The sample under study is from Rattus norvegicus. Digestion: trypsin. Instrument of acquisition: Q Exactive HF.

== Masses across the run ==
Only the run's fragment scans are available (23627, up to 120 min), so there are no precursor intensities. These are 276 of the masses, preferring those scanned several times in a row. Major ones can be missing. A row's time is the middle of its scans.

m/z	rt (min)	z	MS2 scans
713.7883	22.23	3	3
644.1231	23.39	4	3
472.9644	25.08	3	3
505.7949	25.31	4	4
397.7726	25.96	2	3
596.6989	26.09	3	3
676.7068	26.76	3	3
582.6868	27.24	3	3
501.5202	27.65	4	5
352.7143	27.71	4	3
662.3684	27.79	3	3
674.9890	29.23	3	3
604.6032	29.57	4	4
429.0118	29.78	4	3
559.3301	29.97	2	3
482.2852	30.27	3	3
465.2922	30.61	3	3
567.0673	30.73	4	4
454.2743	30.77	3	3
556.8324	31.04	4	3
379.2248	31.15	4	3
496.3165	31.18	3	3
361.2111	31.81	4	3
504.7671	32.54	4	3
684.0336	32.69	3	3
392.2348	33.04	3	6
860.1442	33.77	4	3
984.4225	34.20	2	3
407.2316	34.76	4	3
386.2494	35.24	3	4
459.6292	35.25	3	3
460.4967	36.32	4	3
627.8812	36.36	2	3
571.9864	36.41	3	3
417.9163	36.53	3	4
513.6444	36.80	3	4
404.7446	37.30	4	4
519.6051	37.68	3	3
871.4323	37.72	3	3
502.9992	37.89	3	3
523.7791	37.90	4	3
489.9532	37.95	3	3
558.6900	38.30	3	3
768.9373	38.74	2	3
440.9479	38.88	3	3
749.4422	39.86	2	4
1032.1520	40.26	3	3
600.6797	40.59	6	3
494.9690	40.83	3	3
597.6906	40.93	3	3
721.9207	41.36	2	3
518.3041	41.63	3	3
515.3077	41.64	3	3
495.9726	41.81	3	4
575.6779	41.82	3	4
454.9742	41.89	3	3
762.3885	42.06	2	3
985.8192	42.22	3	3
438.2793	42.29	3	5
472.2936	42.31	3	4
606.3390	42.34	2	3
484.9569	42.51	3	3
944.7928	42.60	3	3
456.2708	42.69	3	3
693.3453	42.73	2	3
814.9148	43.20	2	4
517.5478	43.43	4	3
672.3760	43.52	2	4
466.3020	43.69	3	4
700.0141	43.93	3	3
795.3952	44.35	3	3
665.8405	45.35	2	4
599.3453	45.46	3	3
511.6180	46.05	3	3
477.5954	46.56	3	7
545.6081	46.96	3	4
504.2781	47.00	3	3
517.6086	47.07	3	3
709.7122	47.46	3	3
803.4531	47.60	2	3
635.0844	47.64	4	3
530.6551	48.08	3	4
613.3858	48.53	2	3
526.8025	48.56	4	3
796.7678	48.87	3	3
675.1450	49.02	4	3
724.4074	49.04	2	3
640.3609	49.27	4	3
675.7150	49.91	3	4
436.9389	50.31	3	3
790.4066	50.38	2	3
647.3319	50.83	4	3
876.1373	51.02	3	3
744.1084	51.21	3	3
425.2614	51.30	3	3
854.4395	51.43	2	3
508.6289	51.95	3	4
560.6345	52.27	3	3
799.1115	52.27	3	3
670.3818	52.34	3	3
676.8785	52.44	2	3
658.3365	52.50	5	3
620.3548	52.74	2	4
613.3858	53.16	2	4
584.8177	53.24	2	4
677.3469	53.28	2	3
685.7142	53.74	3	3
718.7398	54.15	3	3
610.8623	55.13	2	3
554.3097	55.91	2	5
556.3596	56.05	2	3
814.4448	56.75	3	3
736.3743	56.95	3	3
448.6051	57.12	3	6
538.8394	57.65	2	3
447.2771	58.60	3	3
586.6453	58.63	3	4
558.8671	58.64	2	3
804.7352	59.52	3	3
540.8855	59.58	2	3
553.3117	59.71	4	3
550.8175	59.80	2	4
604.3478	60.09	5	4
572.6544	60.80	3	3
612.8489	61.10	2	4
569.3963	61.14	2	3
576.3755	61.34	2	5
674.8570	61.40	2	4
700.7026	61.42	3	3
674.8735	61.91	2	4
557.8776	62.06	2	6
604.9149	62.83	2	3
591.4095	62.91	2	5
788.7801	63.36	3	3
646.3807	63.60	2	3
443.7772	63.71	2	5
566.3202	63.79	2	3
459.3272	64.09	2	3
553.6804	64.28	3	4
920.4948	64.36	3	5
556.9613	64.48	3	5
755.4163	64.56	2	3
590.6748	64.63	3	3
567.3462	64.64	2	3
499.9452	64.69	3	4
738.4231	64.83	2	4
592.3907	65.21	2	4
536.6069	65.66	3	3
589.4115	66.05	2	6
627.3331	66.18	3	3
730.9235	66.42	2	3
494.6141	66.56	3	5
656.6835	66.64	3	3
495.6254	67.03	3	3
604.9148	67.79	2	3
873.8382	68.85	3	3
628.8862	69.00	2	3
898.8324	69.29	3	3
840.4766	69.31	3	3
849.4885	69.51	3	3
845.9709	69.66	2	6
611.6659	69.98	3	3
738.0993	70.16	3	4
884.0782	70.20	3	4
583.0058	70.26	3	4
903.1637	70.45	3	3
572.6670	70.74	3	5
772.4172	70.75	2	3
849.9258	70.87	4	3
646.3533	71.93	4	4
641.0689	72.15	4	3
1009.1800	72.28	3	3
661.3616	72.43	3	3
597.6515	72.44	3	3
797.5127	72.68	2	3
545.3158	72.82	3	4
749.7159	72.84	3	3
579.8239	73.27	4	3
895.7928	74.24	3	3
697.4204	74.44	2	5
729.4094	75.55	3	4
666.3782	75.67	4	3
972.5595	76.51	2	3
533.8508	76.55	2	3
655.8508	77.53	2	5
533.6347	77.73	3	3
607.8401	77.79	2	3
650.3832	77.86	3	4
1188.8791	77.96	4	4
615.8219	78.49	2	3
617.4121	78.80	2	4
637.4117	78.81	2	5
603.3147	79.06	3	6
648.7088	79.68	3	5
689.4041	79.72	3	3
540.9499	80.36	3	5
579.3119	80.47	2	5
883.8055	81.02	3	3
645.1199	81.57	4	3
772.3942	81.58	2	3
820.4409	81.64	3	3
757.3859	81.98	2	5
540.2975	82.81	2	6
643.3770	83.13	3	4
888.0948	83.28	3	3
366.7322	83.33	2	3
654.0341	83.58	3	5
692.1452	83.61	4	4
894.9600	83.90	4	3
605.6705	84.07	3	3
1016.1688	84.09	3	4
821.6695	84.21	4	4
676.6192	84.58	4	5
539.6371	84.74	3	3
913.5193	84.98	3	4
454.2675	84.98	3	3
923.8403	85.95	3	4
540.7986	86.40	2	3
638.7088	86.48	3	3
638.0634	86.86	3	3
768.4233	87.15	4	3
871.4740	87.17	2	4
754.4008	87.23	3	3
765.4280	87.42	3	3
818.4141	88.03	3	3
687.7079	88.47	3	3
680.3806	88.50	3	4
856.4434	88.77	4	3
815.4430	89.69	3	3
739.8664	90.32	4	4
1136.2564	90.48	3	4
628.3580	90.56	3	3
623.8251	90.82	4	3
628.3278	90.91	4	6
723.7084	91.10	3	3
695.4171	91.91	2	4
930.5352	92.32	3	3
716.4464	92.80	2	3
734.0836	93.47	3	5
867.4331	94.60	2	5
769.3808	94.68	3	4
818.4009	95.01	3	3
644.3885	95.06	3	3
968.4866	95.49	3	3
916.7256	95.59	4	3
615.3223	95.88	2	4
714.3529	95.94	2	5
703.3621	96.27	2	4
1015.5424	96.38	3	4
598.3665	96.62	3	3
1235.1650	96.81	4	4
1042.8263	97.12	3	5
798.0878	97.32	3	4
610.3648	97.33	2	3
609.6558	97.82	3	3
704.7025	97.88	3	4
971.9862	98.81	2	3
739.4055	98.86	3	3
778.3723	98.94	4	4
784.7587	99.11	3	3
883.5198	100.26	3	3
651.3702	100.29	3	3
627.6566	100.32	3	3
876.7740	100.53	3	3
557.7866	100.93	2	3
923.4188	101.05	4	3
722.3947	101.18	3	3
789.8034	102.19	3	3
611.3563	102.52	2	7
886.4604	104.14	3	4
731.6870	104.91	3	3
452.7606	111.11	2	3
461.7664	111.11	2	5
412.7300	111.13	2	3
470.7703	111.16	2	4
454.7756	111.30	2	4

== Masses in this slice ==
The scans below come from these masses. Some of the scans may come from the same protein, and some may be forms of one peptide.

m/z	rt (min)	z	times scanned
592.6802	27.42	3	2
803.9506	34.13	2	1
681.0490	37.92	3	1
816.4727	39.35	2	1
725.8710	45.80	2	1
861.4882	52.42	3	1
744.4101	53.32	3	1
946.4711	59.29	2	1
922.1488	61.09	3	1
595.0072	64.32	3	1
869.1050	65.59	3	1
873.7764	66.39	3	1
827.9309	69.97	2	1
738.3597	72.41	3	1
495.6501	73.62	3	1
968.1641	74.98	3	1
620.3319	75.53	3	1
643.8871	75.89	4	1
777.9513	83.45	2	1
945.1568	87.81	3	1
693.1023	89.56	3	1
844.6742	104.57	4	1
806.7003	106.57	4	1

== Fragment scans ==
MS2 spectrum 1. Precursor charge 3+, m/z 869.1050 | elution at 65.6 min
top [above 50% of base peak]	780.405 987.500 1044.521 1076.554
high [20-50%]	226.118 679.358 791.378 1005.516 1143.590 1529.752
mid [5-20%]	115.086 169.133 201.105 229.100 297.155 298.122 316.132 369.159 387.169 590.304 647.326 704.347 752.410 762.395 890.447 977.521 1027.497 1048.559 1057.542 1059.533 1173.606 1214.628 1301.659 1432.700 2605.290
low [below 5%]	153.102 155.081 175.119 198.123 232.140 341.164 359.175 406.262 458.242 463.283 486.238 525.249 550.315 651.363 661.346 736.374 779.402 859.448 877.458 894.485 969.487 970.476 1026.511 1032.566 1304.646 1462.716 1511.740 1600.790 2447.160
What it could be:
* [TMTpro]-TGSETPQAPMSAVGPVSGGPGGFGR (firm, 99%)
Source protein: Paraspeckle component 1 (Pspc1, Q4KLH4)
Explained peaks:
- int(GP), 155.081
- y1, 175.119
- int(PQ-28), 198.123
- int(PM-28), 201.105
- int(PQ), 226.118
- int(PM), 229.100
- y2, 232.140
- int(PQA), 297.155
- int(PMS-18), 298.122
- int(PMS), 316.132
- int(APMS), 387.169
- b1, 406.262
- b2, 463.283
- int(PMSAV), 486.238
- int(PQAPM), 525.249
- b3, 550.315
- y6, 590.304
- y7, 647.326
- a4, 651.363
- b4-18, 661.346
- b4, 679.358
- y8, 704.347
- a5, 752.410
- b5-18, 762.395
- b5, 780.405
- y9, 791.378
- b6-18, 859.448
- b6, 877.458
- y10, 890.447
- y11-18, 969.487
- y11-17, 970.476
- a7, 977.521
- y11, 987.500
- b7, 1005.516
- y12-18, 1026.511
- y12-17, 1027.497
- y12, 1044.521
- a8, 1048.559
- b8-17, 1059.533
- b8, 1076.554
- y13, 1143.590
- b9, 1173.606
- y14, 1214.628
- y15, 1301.659
- b10, 1304.646
- y16, 1432.700
- b12, 1462.716
- y17-18, 1511.740
- y17, 1529.752
- y18, 1600.790
- precursor, 2605.290

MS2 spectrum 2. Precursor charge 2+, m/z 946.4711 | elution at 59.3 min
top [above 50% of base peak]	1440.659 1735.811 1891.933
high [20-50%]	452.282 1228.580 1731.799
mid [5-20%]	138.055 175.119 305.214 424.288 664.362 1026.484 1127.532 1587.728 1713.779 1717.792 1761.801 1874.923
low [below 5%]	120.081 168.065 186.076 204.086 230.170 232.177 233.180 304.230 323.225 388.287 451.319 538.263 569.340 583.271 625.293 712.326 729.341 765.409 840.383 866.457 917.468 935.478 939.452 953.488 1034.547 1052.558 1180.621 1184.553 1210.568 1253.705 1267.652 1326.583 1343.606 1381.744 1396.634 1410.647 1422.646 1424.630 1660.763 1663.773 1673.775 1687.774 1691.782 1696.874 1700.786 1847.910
What it could be:
* [TMTpro]-FPDTTSVQSSSFER (firm, 99%)
Source protein: SAFB-like transcription modulator (Sltm, A0A0G2K904)
Explained peaks:
- F immonium, 120.081
- y1, 175.119
- intact tag, 305.214
- a1, 424.288
- b1, 452.282
- y4, 538.263
- y5, 625.293
- b3, 664.362
- y6, 712.326
- b4, 765.409
- y7, 840.383
- b5, 866.457
- b6-18, 935.478
- y8, 939.452
- b6, 953.488
- y9, 1026.484
- b7-18, 1034.547
- b7, 1052.558
- y10, 1127.532
- b8, 1180.621
- y11-18, 1210.568
- y11, 1228.580
- b9, 1267.652
- y12-17, 1326.583
- y12, 1343.606
- y13-18, 1422.646
- y13, 1440.659
- b13-17, 1700.786
- precursor, 1891.933

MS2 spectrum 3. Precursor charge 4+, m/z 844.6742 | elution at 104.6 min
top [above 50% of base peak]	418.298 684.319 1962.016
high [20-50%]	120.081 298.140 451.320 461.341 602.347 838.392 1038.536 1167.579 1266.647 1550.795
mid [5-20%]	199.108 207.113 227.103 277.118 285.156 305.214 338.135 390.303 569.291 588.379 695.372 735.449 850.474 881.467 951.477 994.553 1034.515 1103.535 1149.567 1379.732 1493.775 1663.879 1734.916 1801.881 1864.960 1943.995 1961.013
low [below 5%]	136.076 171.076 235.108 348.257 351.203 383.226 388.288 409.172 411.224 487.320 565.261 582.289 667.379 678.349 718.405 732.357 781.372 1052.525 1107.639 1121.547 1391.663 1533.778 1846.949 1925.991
What it could be:
* [TMTpro]-IC[Trioxidation]DPGLTSFEPEALGNLVEGMDFHK[TMTpro] (good, 90%)
Source protein: Calcium/calmodulin-dependent protein kinase type II subunit gamma (Camk2g, P11730)
Explained peaks:
- F immonium, 120.081
- int(EP-28), 199.108
- int(SF-28), 207.113
- int(EP), 227.103
- int(SF), 235.108
- int(FE), 277.118
- int(LGN), 285.156
- int(PEA), 298.140
- intact tag, 305.214
- a1, 390.303
- int(PEAL), 411.224
- b1, 418.298
- y1, 451.320
- b2, 569.291
- int(PEALGN), 582.289
- y2, 588.379
- b3, 684.319
- y3, 735.449
- b4, 781.372
- b5, 838.392
- y4, 850.474
- b6, 951.477
- b7-18, 1034.515
- y6, 1038.536
- b7, 1052.525
- b8-18, 1121.547
- y7-18, 1149.567
- y7, 1167.579
- y8, 1266.647
- y9, 1379.732
- y10, 1493.775
- y11-17, 1533.778
- y11, 1550.795
- y12, 1663.879
- y13, 1734.916
- y14-17, 1846.949
- y15-17, 1943.995
- y15, 1961.013

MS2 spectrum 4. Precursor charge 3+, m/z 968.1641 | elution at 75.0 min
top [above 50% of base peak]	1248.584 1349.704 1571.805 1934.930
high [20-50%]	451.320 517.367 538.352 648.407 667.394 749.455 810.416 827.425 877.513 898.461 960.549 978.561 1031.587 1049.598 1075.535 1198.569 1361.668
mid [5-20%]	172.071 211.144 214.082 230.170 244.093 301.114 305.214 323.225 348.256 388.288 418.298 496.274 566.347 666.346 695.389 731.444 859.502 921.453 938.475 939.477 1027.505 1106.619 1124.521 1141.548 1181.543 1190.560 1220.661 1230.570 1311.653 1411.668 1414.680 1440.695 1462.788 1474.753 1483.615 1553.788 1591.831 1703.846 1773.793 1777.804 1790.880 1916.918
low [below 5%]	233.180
What it could be:
* [TMTpro]-LVMTQTAGNEIELGNEAC[Carbamidomethyl]ESK[TMTpro] (firm, 99%)
Source protein: P-type phospholipid transporter (Abcb1a, A0A9K3Y745)
Explained peaks:
- int(GN), 172.071
- int(NE), 244.093
- int(GNE), 301.114
- intact tag, 305.214
- b1, 418.298
- y1, 451.320
- b2, 517.367
- y2, 538.352
- b3, 648.407
- y3, 667.394
- b4-18, 731.444
- b4, 749.455
- y4, 827.425
- b5-18, 859.502
- b5, 877.513
- y5, 898.461
- b6-18, 960.549
- b6, 978.561
- y6, 1027.505
- b7-18, 1031.587
- b7, 1049.598
- b8, 1106.619
- y7-17, 1124.521
- y7, 1141.548
- y8-17, 1181.543
- y8, 1198.569
- b9, 1220.661
- y9, 1311.653
- b10, 1349.704
- y10, 1440.695
- b11, 1462.788
- y11, 1553.788
- b12, 1591.831

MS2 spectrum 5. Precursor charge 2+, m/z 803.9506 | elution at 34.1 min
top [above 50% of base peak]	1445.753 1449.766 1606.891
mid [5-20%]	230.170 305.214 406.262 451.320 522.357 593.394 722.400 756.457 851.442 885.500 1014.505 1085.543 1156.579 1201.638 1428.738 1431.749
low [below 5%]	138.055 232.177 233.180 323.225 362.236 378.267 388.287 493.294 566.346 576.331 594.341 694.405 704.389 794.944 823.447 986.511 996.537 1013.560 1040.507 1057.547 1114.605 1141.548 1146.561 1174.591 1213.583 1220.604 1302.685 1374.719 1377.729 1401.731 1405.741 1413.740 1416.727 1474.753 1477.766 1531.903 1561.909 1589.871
What it could be:
* [TMTpro]-TSTQEYAAK[TMTpro] (firm, 99%)
Source protein: Calcium/calmodulin-dependent protein kinase type II subunit gamma (Camk2g, P11730)
Explained peaks:
- intact tag, 305.214
- a1, 378.267
- b1, 406.262
- y1, 451.320
- b2, 493.294
- y2, 522.357
- a3, 566.346
- b3-18, 576.331
- y3, 593.394
- b3, 594.341
- a4, 694.405
- b4-18, 704.389
- b4, 722.400
- y4, 756.457
- precursor-18^2, 794.944
- a5, 823.447
- b5, 851.442
- y5, 885.500
- a6, 986.511
- y6-17, 996.537
- y6, 1013.560
- b6, 1014.505
- a7, 1057.547
- b7, 1085.543
- y7, 1114.605
- b8, 1156.579
- y8, 1201.638
- precursor, 1606.891

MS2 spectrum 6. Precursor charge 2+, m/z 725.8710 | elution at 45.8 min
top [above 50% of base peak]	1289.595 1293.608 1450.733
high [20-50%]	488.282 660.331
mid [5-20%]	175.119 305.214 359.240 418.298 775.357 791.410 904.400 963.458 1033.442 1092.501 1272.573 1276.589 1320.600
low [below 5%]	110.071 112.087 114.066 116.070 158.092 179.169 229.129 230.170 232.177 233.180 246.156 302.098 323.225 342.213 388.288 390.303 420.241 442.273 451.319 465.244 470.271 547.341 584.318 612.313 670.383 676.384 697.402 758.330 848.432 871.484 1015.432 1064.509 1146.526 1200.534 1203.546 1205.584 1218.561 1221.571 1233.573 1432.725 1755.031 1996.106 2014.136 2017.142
What it could be:
* [TMTpro]-LEEDGDELAR (firm, 99%)
Source protein: Oxygen-dependent coproporphyrinogen-III oxidase, mitochondrial (Cpox, Q3B7D0)
Explained peaks:
- R-17 immonium, 112.087
- y1-17, 158.092
- y1, 175.119
- y2-17, 229.129
- y2, 246.156
- int(EDG), 302.098
- intact tag, 305.214
- y3-17, 342.213
- y3, 359.240
- a1, 390.303
- b1, 418.298
- y4-18, 470.271
- y4, 488.282
- b2, 547.341
- y6, 660.331
- b3, 676.384
- y7-17, 758.330
- y7, 775.357
- b4, 791.410
- b5, 848.432
- y8, 904.400
- b6, 963.458
- y9-18, 1015.432
- y9, 1033.442
- a7, 1064.509
- b7, 1092.501
- b8, 1205.584
- precursor, 1450.733

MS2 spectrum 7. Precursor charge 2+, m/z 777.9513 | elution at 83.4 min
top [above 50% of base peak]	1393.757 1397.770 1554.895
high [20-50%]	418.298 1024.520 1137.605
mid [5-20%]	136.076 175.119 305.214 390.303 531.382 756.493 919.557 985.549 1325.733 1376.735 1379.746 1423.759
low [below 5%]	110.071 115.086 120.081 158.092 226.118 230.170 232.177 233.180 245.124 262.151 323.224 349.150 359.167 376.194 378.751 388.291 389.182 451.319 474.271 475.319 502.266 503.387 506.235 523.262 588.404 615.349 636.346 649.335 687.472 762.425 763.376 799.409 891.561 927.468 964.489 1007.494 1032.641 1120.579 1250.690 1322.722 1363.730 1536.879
What it could be:
* [TMTpro]-ILPQYIFNSR (firm, 99%)
Source protein: Eukaryotic translation initiation factor 5B (Eif5b, B2GUV7)
Explained peaks:
- F immonium, 120.081
- Y immonium, 136.076
- y1-17, 158.092
- y1, 175.119
- y2-17, 245.124
- y2, 262.151
- intact tag, 305.214
- int(FNS), 349.150
- y3-17, 359.167
- y3, 376.194
- int(PQY), 389.182
- a1, 390.303
- b1, 418.298
- int(LPQY), 502.266
- a2, 503.387
- y4-17, 506.235
- y4, 523.262
- b2, 531.382
- y5, 636.346
- int(PQYIF), 649.335
- b4, 756.493
- int(PQYIFN), 763.376
- y6, 799.409
- a5, 891.561
- b5, 919.557
- y7, 927.468
- y8-17, 1007.494
- y8, 1024.520
- b6, 1032.641
- y9-17, 1120.579
- y9, 1137.605
- precursor, 1554.895

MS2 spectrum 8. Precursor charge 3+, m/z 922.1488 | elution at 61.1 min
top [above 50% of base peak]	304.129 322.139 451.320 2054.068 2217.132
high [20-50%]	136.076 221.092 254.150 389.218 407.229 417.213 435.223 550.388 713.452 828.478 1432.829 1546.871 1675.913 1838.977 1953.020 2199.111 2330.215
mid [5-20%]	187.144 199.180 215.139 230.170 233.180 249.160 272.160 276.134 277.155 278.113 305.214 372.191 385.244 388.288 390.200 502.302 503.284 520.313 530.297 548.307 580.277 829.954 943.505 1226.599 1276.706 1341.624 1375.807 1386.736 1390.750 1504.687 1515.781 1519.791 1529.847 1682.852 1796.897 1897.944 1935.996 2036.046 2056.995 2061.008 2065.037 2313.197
What it could be:
* YGTLIYTNYENGK[TMTpro]DDYVK[TMTpro] (firm, 99%)
Source protein: Glutathione S-transferase P (Gstp1, P04906)
Explained peaks:
- Y immonium, 136.076
- int(TL-28), 187.144
- int(TL), 215.139
- b2, 221.092
- int(IY-28), 249.160
- int(GTL-18), 254.150
- int(GTL), 272.160
- int(IY), 277.155
- int(NY), 278.113
- b3-18, 304.129
- intact tag, 305.214
- b3, 322.139
- int(GTLI), 385.244
- a4, 407.229
- b4-18, 417.213
- b4, 435.223
- y1, 451.320
- a5, 520.313
- b5-18, 530.297
- b5, 548.307
- y2, 550.388
- y3, 713.452
- y4, 828.478
- y9-17^2, 829.954
- y5, 943.505
- y6, 1375.807
- y7, 1432.829
- y8-17, 1529.847
- y8, 1546.871
- y9, 1675.913
- y10, 1838.977
- y11-17, 1935.996
- y11, 1953.020
- y12-18, 2036.046
- y12, 2054.068
- y13-18, 2199.111
- y13, 2217.132
- y14-17, 2313.197
- y14, 2330.215

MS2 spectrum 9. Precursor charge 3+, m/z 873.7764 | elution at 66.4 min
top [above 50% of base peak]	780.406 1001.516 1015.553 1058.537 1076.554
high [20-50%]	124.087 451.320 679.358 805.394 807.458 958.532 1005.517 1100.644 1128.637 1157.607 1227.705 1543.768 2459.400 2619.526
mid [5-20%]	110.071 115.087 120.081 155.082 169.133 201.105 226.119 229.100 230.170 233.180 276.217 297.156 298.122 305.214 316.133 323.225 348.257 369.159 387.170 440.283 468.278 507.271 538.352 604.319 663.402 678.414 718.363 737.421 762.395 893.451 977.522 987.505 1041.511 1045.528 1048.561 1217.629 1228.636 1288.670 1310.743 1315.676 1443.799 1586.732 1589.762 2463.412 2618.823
Relative to scan 1, this peptide measures about 14.01 Da heavier. Recurring here: scan 1's b4, b5, b7 and b8. Shifted by that mass: that scan's y6 to 604.319, y8 to 718.363, y9 to 805.394, y11 to 1001.516, y12 to 1058.537.
What it could be:
* [TMTpro]-TGSETPQAPMSAVGPVSGGPGGFGR[Methyl] (fair, 80%)
* another sequence or form (speculative, 20%)
Source protein: Paraspeckle component 1 (Pspc1, Q4KLH4), if the peptide is right
Explained peaks:
- F immonium, 120.081
- int(GP), 155.082
- int(PM-28), 201.105
- int(PQ), 226.119
- int(PM), 229.100
- int(PQA), 297.156
- int(PMS-18), 298.122
- intact tag, 305.214
- int(PMS), 316.133
- int(APMS), 387.170
- y5, 507.271
- y6, 604.319
- b4, 679.358
- y8, 718.363
- b5-18, 762.395
- b5, 780.406
- y9, 805.394
- a7, 977.522
- b7-18, 987.505
- y11, 1001.516
- b7, 1005.517
- y12-17, 1041.511
- a8, 1048.561
- y12, 1058.537
- b8, 1076.554
- y13, 1157.607
- y14, 1228.636
- y15, 1315.676
- y17, 1543.768

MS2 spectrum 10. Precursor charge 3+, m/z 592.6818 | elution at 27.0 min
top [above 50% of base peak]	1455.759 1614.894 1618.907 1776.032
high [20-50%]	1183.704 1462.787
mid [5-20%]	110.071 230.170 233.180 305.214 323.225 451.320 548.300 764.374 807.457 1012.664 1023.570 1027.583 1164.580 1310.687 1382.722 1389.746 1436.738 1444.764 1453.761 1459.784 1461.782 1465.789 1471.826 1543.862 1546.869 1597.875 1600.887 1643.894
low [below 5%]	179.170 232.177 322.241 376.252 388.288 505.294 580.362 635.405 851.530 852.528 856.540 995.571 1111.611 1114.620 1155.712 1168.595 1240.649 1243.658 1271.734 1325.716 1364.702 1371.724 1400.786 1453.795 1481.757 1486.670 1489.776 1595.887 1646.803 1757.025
What it could be:
* [TMTpro]-AESGDK[TMTpro]EK[TMTpro] (fair, 75%)
* another sequence or form (speculative, 25%)
Source protein: SAFB-like transcription modulator (Sltm, A0A0G2K904), if the peptide is right
Explained peaks:
- intact tag, 305.214
- b1, 376.252
- y1, 451.320
- b2, 505.294
- y2, 580.362
- b5, 764.374
- y3, 1012.664
- y6, 1271.734
- b7, 1325.716
- y7, 1400.786
- precursor, 1776.032

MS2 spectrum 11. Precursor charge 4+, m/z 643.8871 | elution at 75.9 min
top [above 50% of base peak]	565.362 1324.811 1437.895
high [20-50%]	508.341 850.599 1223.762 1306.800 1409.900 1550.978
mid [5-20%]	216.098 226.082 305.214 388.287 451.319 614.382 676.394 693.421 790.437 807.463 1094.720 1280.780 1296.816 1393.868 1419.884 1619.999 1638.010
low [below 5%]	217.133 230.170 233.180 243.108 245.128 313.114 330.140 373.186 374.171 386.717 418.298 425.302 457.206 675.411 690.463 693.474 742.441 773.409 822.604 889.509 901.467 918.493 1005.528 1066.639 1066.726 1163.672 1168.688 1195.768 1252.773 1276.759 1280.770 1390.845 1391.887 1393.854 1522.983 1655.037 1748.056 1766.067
What it could be:
* [TMTpro]-LK[TMTpro]PFETLLSQNQGGK[TMTpro] (firm, 99%)
Source protein: Glutathione S-transferase P (Gstp1, P04906)
Explained peaks:
- int(SQ), 216.098
- int(PF-28), 217.133
- int(QN), 243.108
- int(PF), 245.128
- intact tag, 305.214
- int(SQN), 330.140
- int(PFE), 374.171
- b1, 418.298
- y1, 451.319
- y2, 508.341
- y3, 565.362
- y4-18, 675.411
- y4-17, 676.394
- y4, 693.421
- y5-17, 790.437
- y5, 807.463
- a2, 822.604
- b2, 850.599
- y6-17, 918.493
- y7-17, 1005.528
- a4, 1066.726
- b4, 1094.720
- a5, 1195.768
- b5, 1223.762
- a6, 1296.816
- b6-18, 1306.800
- b6, 1324.811
- a7, 1409.900
- b7-18, 1419.884
- b7, 1437.895
- a8, 1522.983
- b8, 1550.978
- b9-18, 1619.999
- b9, 1638.010
- b10-18, 1748.056
- b10, 1766.067

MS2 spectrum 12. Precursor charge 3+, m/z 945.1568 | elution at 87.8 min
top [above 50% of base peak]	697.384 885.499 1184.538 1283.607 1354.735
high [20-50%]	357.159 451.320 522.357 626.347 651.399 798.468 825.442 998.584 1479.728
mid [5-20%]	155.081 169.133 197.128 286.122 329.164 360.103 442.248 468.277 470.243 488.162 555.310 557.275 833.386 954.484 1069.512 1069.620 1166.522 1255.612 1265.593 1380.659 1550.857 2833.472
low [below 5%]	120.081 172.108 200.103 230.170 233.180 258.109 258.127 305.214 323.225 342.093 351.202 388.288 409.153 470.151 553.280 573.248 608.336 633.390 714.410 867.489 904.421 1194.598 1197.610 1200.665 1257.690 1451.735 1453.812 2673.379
What it could be:
* [TMTpro]-YSAAQEDDVPVPGMAISFEAK[TMTpro] (firm, 99%)
Source protein: Voltage-dependent L-type calcium channel subunit beta-2 (Cacnb2, Q8VGC3)
Explained peaks:
- F immonium, 120.081
- int(PG), 155.081
- int(VP-28), 169.133
- int(AQ-28), 172.108
- int(VP), 197.128
- int(AQ), 200.103
- int(QE), 258.109
- int(PGM), 286.122
- intact tag, 305.214
- int(EDD-18), 342.093
- int(PVPG), 351.202
- int(PGMA), 357.159
- int(EDD), 360.103
- y1, 451.320
- b1, 468.277
- int(PGMAI), 470.243
- int(QEDD), 488.162
- y2, 522.357
- int(PVPGMA), 553.280
- b2, 555.310
- int(PGMAIS), 557.275
- b3-18, 608.336
- b3, 626.347
- y3-18, 633.390
- y3, 651.399
- b4, 697.384
- y4, 798.468
- b5, 825.442
- y5-18, 867.489
- y5, 885.499
- b6, 954.484
- y6, 998.584
- b7, 1069.512
- y7, 1069.620
- b8-18, 1166.522
- b8, 1184.538
- y8, 1200.665
- a9, 1255.612
- y9, 1257.690
- b9-18, 1265.593
- b9, 1283.607
- y10, 1354.735
- b10, 1380.659
- a11, 1451.735
- y11, 1453.812
- b11, 1479.728
- y12, 1550.857
- precursor, 2833.472

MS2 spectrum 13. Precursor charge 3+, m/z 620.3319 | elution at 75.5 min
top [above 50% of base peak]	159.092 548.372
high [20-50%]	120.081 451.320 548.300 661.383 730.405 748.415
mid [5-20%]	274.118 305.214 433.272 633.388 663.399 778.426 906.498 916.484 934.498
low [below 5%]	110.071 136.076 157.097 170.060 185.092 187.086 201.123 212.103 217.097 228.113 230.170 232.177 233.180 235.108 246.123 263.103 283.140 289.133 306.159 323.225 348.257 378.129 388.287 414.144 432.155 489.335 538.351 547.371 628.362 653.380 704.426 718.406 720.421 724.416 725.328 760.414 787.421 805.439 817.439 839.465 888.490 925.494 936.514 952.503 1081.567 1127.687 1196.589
What it could be:
* [TMTpro]-QDISWFDDPK[TMTpro] (firm, 99%)
Source protein: P-type phospholipid transporter (Abcb1a, A0A9K3Y745)
Explained peaks:
- F immonium, 120.081
- W immonium, 159.092
- int(IS), 201.123
- int(FD-28), 235.108
- int(SW-28), 246.123
- int(FD), 263.103
- int(SW), 274.118
- intact tag, 305.214
- int(FDD), 378.129
- b1, 433.272
- y1, 451.320
- b2, 548.300
- y2, 548.372
- a3, 633.388
- b3, 661.383
- y3, 663.399
- a4, 720.421
- b4-18, 730.405
- b4, 748.415
- y4-18, 760.414
- y4, 778.426
- a5, 906.498
- b5-18, 916.484
- y5, 925.494
- b5, 934.498
- b6, 1081.567
- b7, 1196.589

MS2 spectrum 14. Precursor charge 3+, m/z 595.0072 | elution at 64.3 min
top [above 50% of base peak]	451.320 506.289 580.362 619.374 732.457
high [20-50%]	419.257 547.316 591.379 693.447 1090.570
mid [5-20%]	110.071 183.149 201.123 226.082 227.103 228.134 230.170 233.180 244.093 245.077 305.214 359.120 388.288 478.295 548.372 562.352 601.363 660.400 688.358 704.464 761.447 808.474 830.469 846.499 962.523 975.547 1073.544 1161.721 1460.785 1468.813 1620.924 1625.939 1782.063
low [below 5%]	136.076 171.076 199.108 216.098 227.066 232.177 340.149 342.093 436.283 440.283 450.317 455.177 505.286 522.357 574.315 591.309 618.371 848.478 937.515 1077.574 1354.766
What it could be:
* [TMTpro]-NSLLNEDLEK[TMTpro] (firm, 99%)
Source protein: Protein kinase C and casein kinase substrate in neurons protein 1 (Pacsin1, Q9Z0W5)
Explained peaks:
- int(SL), 201.123
- int(NE-28), 216.098
- int(NE-18), 226.082
- int(ED-18), 227.066
- int(LN), 228.134
- int(NE), 244.093
- int(ED), 245.077
- intact tag, 305.214
- int(NED), 359.120
- b1, 419.257
- y1, 451.320
- a2, 478.295
- b2, 506.289
- y2-18, 562.352
- y7-17^2, 574.315
- y2, 580.362
- a3, 591.379
- b3-18, 601.363
- b3, 619.374
- y3, 693.447
- a4, 704.464
- b4, 732.457
- y4, 808.474
- b5, 846.499
- y5, 937.515
- b6, 975.547
- b7-17, 1073.544
- b7, 1090.570

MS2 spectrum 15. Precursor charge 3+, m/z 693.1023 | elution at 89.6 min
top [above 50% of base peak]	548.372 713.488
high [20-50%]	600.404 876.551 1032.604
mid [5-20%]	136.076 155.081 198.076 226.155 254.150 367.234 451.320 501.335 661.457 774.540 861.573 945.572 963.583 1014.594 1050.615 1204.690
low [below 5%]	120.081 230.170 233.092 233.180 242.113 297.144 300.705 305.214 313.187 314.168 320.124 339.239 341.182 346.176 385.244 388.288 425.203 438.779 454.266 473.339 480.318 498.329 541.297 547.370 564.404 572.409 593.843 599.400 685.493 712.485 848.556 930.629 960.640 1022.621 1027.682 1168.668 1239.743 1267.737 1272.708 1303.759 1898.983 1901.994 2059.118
What it could be:
* [TMTpro]-PVVIYSSPGVLLPK[TMTpro] (firm, 99%)
Source protein: Carnitine O-acetyltransferase (Crat, Q704S8)
Explained peaks:
- Y immonium, 136.076
- int(PG), 155.081
- int(SPG), 242.113
- int(PGV), 254.150
- intact tag, 305.214
- int(SPGV), 341.182
- int(PGVL), 367.234
- y1, 451.320
- a2, 473.339
- int(PGVLL), 480.318
- b2, 501.335
- y2, 548.372
- a3, 572.409
- b3, 600.404
- y3, 661.457
- a4, 685.493
- b4, 713.488
- y4, 774.540
- a5, 848.556
- b5, 876.551
- y6, 930.629
- b6-18, 945.572
- b6, 963.583
- a7, 1022.621
- y7, 1027.682
- b7-18, 1032.604
- b7, 1050.615
- b9, 1204.690
- b10, 1303.759

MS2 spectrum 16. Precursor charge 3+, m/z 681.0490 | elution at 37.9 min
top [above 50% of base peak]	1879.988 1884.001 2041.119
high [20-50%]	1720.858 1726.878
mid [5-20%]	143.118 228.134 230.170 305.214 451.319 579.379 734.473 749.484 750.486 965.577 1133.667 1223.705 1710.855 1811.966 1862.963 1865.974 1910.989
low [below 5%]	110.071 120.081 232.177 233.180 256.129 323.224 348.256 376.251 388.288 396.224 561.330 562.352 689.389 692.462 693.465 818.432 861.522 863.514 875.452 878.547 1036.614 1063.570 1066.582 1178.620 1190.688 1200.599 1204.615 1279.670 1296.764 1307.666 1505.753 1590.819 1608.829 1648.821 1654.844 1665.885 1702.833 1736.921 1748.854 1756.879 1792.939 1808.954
What it could be:
* [TMTpro]-AGQQEGFREP[Oxidation]GLK[TMTpro] (tentative, 40%)
* another sequence or form (tentative, 60%)
Source protein: MIA SH3 domain ER export factor 3 (Mia3, A0ABK0LMS4), if the peptide is right
Explained peaks:
- F immonium, 120.081
- intact tag, 305.214
- a1, 348.256
- b1, 376.251
- y1, 451.319
- b3, 561.330
- b4, 689.389
- y4, 734.473
- b5, 818.432
- y5, 863.514
- b6, 875.452
- b8, 1178.620
- y8, 1223.705
- a9, 1279.670
- b9, 1307.666
- b12, 1590.819
- y12, 1665.885
- precursor, 2041.119

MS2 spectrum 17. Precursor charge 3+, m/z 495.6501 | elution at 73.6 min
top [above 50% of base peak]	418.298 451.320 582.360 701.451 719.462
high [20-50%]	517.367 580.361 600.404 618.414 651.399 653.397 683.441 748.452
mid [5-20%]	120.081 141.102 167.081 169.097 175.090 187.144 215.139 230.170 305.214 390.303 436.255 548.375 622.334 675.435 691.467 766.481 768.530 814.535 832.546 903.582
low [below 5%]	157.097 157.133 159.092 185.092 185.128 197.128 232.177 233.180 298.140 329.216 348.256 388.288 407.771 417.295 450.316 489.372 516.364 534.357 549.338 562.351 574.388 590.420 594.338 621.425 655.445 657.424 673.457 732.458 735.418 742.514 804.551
What it could be:
* [TMTpro]-IVTTLAMK[TMTpro] (firm, 99%)
Source protein: Fibronectin type III and SPRY domain-containing protein 1 (Fsd1, A0A9K3Y875)
Explained peaks:
- int(LA-28), 157.133
- int(LA), 185.128
- int(TL-28), 187.144
- int(TL-18), 197.128
- int(TL), 215.139
- intact tag, 305.214
- a1, 390.303
- b1, 418.298
- y1, 451.320
- a2, 489.372
- b2, 517.367
- y2, 582.360
- a3, 590.420
- b3-18, 600.404
- b3, 618.414
- y3, 653.397
- a4, 691.467
- b4-18, 701.451
- b4, 719.462
- y4, 766.481
- a5, 804.551
- b5-18, 814.535
- b5, 832.546
- b6, 903.582

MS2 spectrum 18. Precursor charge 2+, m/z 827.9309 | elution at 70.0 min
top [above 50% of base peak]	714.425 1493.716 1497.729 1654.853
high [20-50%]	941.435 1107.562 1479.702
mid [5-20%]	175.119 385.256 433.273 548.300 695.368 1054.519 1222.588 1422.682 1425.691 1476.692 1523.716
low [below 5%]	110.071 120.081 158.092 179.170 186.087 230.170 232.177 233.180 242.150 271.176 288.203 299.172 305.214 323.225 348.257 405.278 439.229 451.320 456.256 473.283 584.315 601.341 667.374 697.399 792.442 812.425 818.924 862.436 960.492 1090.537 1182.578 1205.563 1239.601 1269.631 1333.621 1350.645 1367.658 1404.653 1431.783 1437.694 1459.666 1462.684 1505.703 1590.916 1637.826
What it could be:
* [TMTpro]-QDFMDLQGQLR (firm, 99%)
Source protein: Carnitine O-acetyltransferase (Crat, Q704S8)
Explained peaks:
- F immonium, 120.081
- y1-17, 158.092
- y1, 175.119
- y2-17, 271.176
- y2, 288.203
- int(LQG), 299.172
- intact tag, 305.214
- a1, 405.278
- b1, 433.273
- y4-17, 456.256
- y4, 473.283
- b2, 548.300
- y5-17, 584.315
- y5, 601.341
- a3, 667.374
- b3, 695.368
- y6-17, 697.399
- y6, 714.425
- y7-17, 812.425
- precursor-18^2, 818.924
- b5, 941.435
- y8, 960.492
- b6, 1054.519
- y9-17, 1090.537
- y9, 1107.562
- b7, 1182.578
- y10-17, 1205.563
- y10, 1222.588
- b8, 1239.601
- b9, 1367.658
- precursor, 1654.853

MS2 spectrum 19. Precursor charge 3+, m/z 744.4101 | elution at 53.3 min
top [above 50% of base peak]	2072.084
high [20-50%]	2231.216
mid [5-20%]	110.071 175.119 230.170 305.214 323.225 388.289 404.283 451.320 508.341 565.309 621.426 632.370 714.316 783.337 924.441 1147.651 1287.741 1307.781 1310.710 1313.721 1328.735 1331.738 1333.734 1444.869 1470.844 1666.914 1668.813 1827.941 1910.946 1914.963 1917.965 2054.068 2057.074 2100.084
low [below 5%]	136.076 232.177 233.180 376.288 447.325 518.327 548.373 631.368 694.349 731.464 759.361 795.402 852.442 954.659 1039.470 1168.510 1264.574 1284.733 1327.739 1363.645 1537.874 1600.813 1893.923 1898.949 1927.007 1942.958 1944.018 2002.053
What it could be:
* [TMTpro]-VGGIK[TMTpro]EDTEEYNLR (firm, 99%)
Source protein: Heterogeneous nuclear ribonucleoprotein A3 (Hnrnpa3, Q6URK4)
Explained peaks:
- Y immonium, 136.076
- y1, 175.119
- intact tag, 305.214
- a1, 376.288
- b1, 404.283
- b3, 518.327
- y4, 565.309
- y5, 694.349
- y7, 924.441
- y8, 1039.470
- y9, 1168.510
- b7, 1307.781
- b9, 1537.874
- y10, 1600.813
- b10, 1666.914
- y13, 1827.941
- b12-17, 1927.007
- b12, 1944.018
- precursor, 2231.216

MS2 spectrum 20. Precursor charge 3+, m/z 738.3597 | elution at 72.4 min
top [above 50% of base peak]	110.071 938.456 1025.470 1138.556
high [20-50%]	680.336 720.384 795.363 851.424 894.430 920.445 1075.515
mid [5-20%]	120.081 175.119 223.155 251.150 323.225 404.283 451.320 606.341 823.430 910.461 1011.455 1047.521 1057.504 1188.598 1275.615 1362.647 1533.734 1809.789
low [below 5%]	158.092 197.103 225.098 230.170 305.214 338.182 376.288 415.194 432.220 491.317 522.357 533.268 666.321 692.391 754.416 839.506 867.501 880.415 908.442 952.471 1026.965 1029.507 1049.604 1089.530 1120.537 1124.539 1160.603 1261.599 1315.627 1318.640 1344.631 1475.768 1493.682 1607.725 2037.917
What it could be:
* [TMTpro]-VSDNMSHLMVDFTQER (firm, 99%)
Source protein: Fibronectin type III and SPRY domain-containing protein 1 (Fsd1, A0A9K3Y875)
Explained peaks:
- H immonium, 110.071
- F immonium, 120.081
- y1-17, 158.092
- y1, 175.119
- int(SH-28), 197.103
- int(HL-28), 223.155
- int(SH), 225.098
- int(HL), 251.150
- intact tag, 305.214
- int(SHL), 338.182
- a1, 376.288
- b1, 404.283
- y3-17, 415.194
- y3, 432.220
- b2, 491.317
- y4, 533.268
- b3, 606.341
- y5, 680.336
- a4, 692.391
- b4, 720.384
- y6, 795.363
- a5, 823.430
- b5, 851.424
- y7, 894.430
- a6, 910.461
- b6-18, 920.445
- b6, 938.456
- y8, 1025.470
- a7, 1047.521
- b7-18, 1057.504
- b7, 1075.515
- y9-18, 1120.537
- y9, 1138.556
- a8, 1160.603
- b8, 1188.598
- y10, 1275.615
- y11-18, 1344.631
- y11, 1362.647
- y12, 1493.682
- b11, 1533.734
- y13, 1607.725
- y15, 1809.789

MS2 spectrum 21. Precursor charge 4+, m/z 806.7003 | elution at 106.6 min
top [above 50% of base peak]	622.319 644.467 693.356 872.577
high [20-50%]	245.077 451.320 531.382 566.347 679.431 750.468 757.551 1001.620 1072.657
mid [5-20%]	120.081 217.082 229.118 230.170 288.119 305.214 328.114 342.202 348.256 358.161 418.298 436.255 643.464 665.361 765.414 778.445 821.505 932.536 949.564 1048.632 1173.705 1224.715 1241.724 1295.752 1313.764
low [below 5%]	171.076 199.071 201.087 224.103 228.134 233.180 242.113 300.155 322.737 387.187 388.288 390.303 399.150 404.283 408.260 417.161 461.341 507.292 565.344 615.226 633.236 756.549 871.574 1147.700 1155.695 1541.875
What it could be:
* [TMTpro]-ILLLDEATSALDTESEAVVQAALDK[TMTpro] (firm, 99%)
Source protein: P-type phospholipid transporter (Abcb1a, A0A9K3Y745)
Explained peaks:
- int(DT-18), 199.071
- int(EA), 201.087
- int(DT), 217.082
- int(VQ), 228.134
- int(LD), 229.118
- int(DE), 245.077
- int(SEA), 288.119
- int(ALD), 300.155
- intact tag, 305.214
- int(LLD), 342.202
- int(LDE), 358.161
- int(SALD), 387.187
- a1, 390.303
- int(DEAT), 417.161
- b1, 418.298
- y1, 451.320
- b2, 531.382
- y8-18^2, 565.344
- y2, 566.347
- b3, 644.467
- y3, 679.431
- y4, 750.468
- b4, 757.551
- y5, 821.505
- b5, 872.577
- y6-17, 932.536
- y6, 949.564
- b6, 1001.620
- y7, 1048.632
- b7, 1072.657
- y8, 1147.700
- b8-18, 1155.695
- b8, 1173.705
- b10-18, 1313.764
- b12-18, 1541.875

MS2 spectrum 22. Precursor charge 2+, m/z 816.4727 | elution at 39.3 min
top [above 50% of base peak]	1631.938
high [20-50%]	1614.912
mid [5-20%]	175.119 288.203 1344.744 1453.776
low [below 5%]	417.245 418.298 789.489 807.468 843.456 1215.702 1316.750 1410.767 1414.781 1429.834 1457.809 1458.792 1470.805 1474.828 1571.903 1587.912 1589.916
What it could be:
* [TMTpro]-LSQRPTVEELR (firm, 99%)
Source protein: Phosphatase and actin regulator 1 (Phactr1, P62024)
Explained peaks:
- y1, 175.119
- y2, 288.203
- y3, 417.245
- b1, 418.298
- b4, 789.489
- precursor-18^2, 807.468
- y7, 843.456
- b8, 1215.702
- a9, 1316.750
- b9, 1344.744
- precursor, 1631.938

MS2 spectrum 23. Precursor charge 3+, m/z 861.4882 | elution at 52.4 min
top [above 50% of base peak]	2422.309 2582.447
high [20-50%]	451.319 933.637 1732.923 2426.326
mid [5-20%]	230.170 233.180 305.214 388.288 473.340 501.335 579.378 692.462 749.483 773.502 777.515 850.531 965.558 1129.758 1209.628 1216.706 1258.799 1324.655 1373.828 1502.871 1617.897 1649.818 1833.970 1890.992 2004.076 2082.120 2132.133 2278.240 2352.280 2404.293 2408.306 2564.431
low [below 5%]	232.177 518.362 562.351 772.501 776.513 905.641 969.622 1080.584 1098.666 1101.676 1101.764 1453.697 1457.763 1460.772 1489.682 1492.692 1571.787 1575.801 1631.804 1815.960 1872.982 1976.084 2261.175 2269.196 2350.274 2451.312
What it could be:
* [TMTpro]-PVK[TMTpro]PVEDEDDTGLQK[TMTpro] (firm, 99%)
Source protein: Protocadherin 1 (Pcdh1, A0A8I5XVV3)
Explained peaks:
- intact tag, 305.214
- y1, 451.319
- a2, 473.340
- b2, 501.335
- y2-17, 562.351
- y2, 579.378
- y3, 692.462
- y4, 749.483
- y5, 850.531
- a3, 905.641
- b3, 933.637
- y6, 965.558
- y7, 1080.584
- a5, 1101.764
- b5, 1129.758
- y8, 1209.628
- b6, 1258.799
- y9, 1324.655
- b7, 1373.828
- y10, 1453.697
- b8, 1502.871
- b9, 1617.897
- y12-18, 1631.804
- y12, 1649.818
- b10, 1732.923
- b11-18, 1815.960
- b11, 1833.970
- b12-18, 1872.982
- b12, 1890.992
- a13, 1976.084
- b13, 2004.076
- y13, 2082.120
- b14, 2132.133
- precursor, 2582.447

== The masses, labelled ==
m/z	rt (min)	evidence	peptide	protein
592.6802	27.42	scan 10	[TMTpro]-AESGDK[TMTpro]EK[TMTpro] (uncertain)	Sltm, if the peptide is right
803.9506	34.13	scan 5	[TMTpro]-TSTQEYAAK[TMTpro]	Camk2g
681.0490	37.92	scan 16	[TMTpro]-AGQQEGFREP[Oxidation]GLK[TMTpro] (only a guess)	Mia3, if the peptide is right
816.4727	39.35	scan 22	[TMTpro]-LSQRPTVEELR	Phactr1
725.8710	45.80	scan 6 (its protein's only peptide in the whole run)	[TMTpro]-LEEDGDELAR	Cpox (rests on one peptide)
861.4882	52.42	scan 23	[TMTpro]-PVK[TMTpro]PVEDEDDTGLQK[TMTpro]	Pcdh1
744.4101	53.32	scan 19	[TMTpro]-VGGIK[TMTpro]EDTEEYNLR	Hnrnpa3
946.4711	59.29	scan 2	[TMTpro]-FPDTTSVQSSSFER	Sltm
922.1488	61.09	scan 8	YGTLIYTNYENGK[TMTpro]DDYVK[TMTpro]	Gstp1
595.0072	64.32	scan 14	[TMTpro]-NSLLNEDLEK[TMTpro]	Pacsin1
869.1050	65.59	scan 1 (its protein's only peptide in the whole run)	[TMTpro]-TGSETPQAPMSAVGPVSGGPGGFGR	Pspc1 (rests on one peptide)
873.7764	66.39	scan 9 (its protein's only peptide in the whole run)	[TMTpro]-TGSETPQAPMSAVGPVSGGPGGFGR[Methyl] (uncertain)	Pspc1, if the peptide is right (rests on one peptide)
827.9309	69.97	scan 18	[TMTpro]-QDFMDLQGQLR	Crat
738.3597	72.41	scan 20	[TMTpro]-VSDNMSHLMVDFTQER	Fsd1
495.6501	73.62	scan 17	[TMTpro]-IVTTLAMK[TMTpro]	Fsd1
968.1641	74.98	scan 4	[TMTpro]-LVMTQTAGNEIELGNEAC[Carbamidomethyl]ESK[TMTpro]	Abcb1a
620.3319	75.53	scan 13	[TMTpro]-QDISWFDDPK[TMTpro]	Abcb1a
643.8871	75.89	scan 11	[TMTpro]-LK[TMTpro]PFETLLSQNQGGK[TMTpro]	Gstp1
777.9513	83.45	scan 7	[TMTpro]-ILPQYIFNSR	Eif5b
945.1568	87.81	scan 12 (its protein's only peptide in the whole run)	[TMTpro]-YSAAQEDDVPVPGMAISFEAK[TMTpro]	Cacnb2 (rests on one peptide)
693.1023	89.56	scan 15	[TMTpro]-PVVIYSSPGVLLPK[TMTpro]	Crat
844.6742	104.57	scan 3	[TMTpro]-IC[Trioxidation]DPGLTSFEPEALGNLVEGMDFHK[TMTpro]	Camk2g
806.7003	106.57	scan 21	[TMTpro]-ILLLDEATSALDTESEAVVQAALDK[TMTpro]	Abcb1a

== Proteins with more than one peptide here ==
- Scans 3 and 5: 2 peptides of Calcium/calmodulin-dependent protein kinase type II subunit gamma (Camk2g, P11730). These scans cover residues 35-43 and 421-445 of its 527 residues.
- Scans 4, 13 and 21: 3 peptides of P-type phospholipid transporter (Abcb1a, A0A9K3Y745). These scans cover residues 543-567, 617-637 and 791-800 of its 1272 residues.
- Scans 8 and 11: 2 peptides of Glutathione S-transferase P (Gstp1, P04906). These scans cover residues 104-121 and 127-141 of its 210 residues.
- Scans 15 and 18: 2 peptides of Carnitine O-acetyltransferase (Crat, Q704S8). These scans cover residues 113-137 of its 626 residues.
- Scans 17 and 20: 2 peptides of Fibronectin type III and SPRY domain-containing protein 1 (Fsd1, A0A9K3Y875). These scans cover residues 11-18 and 138-153 of its 496 residues.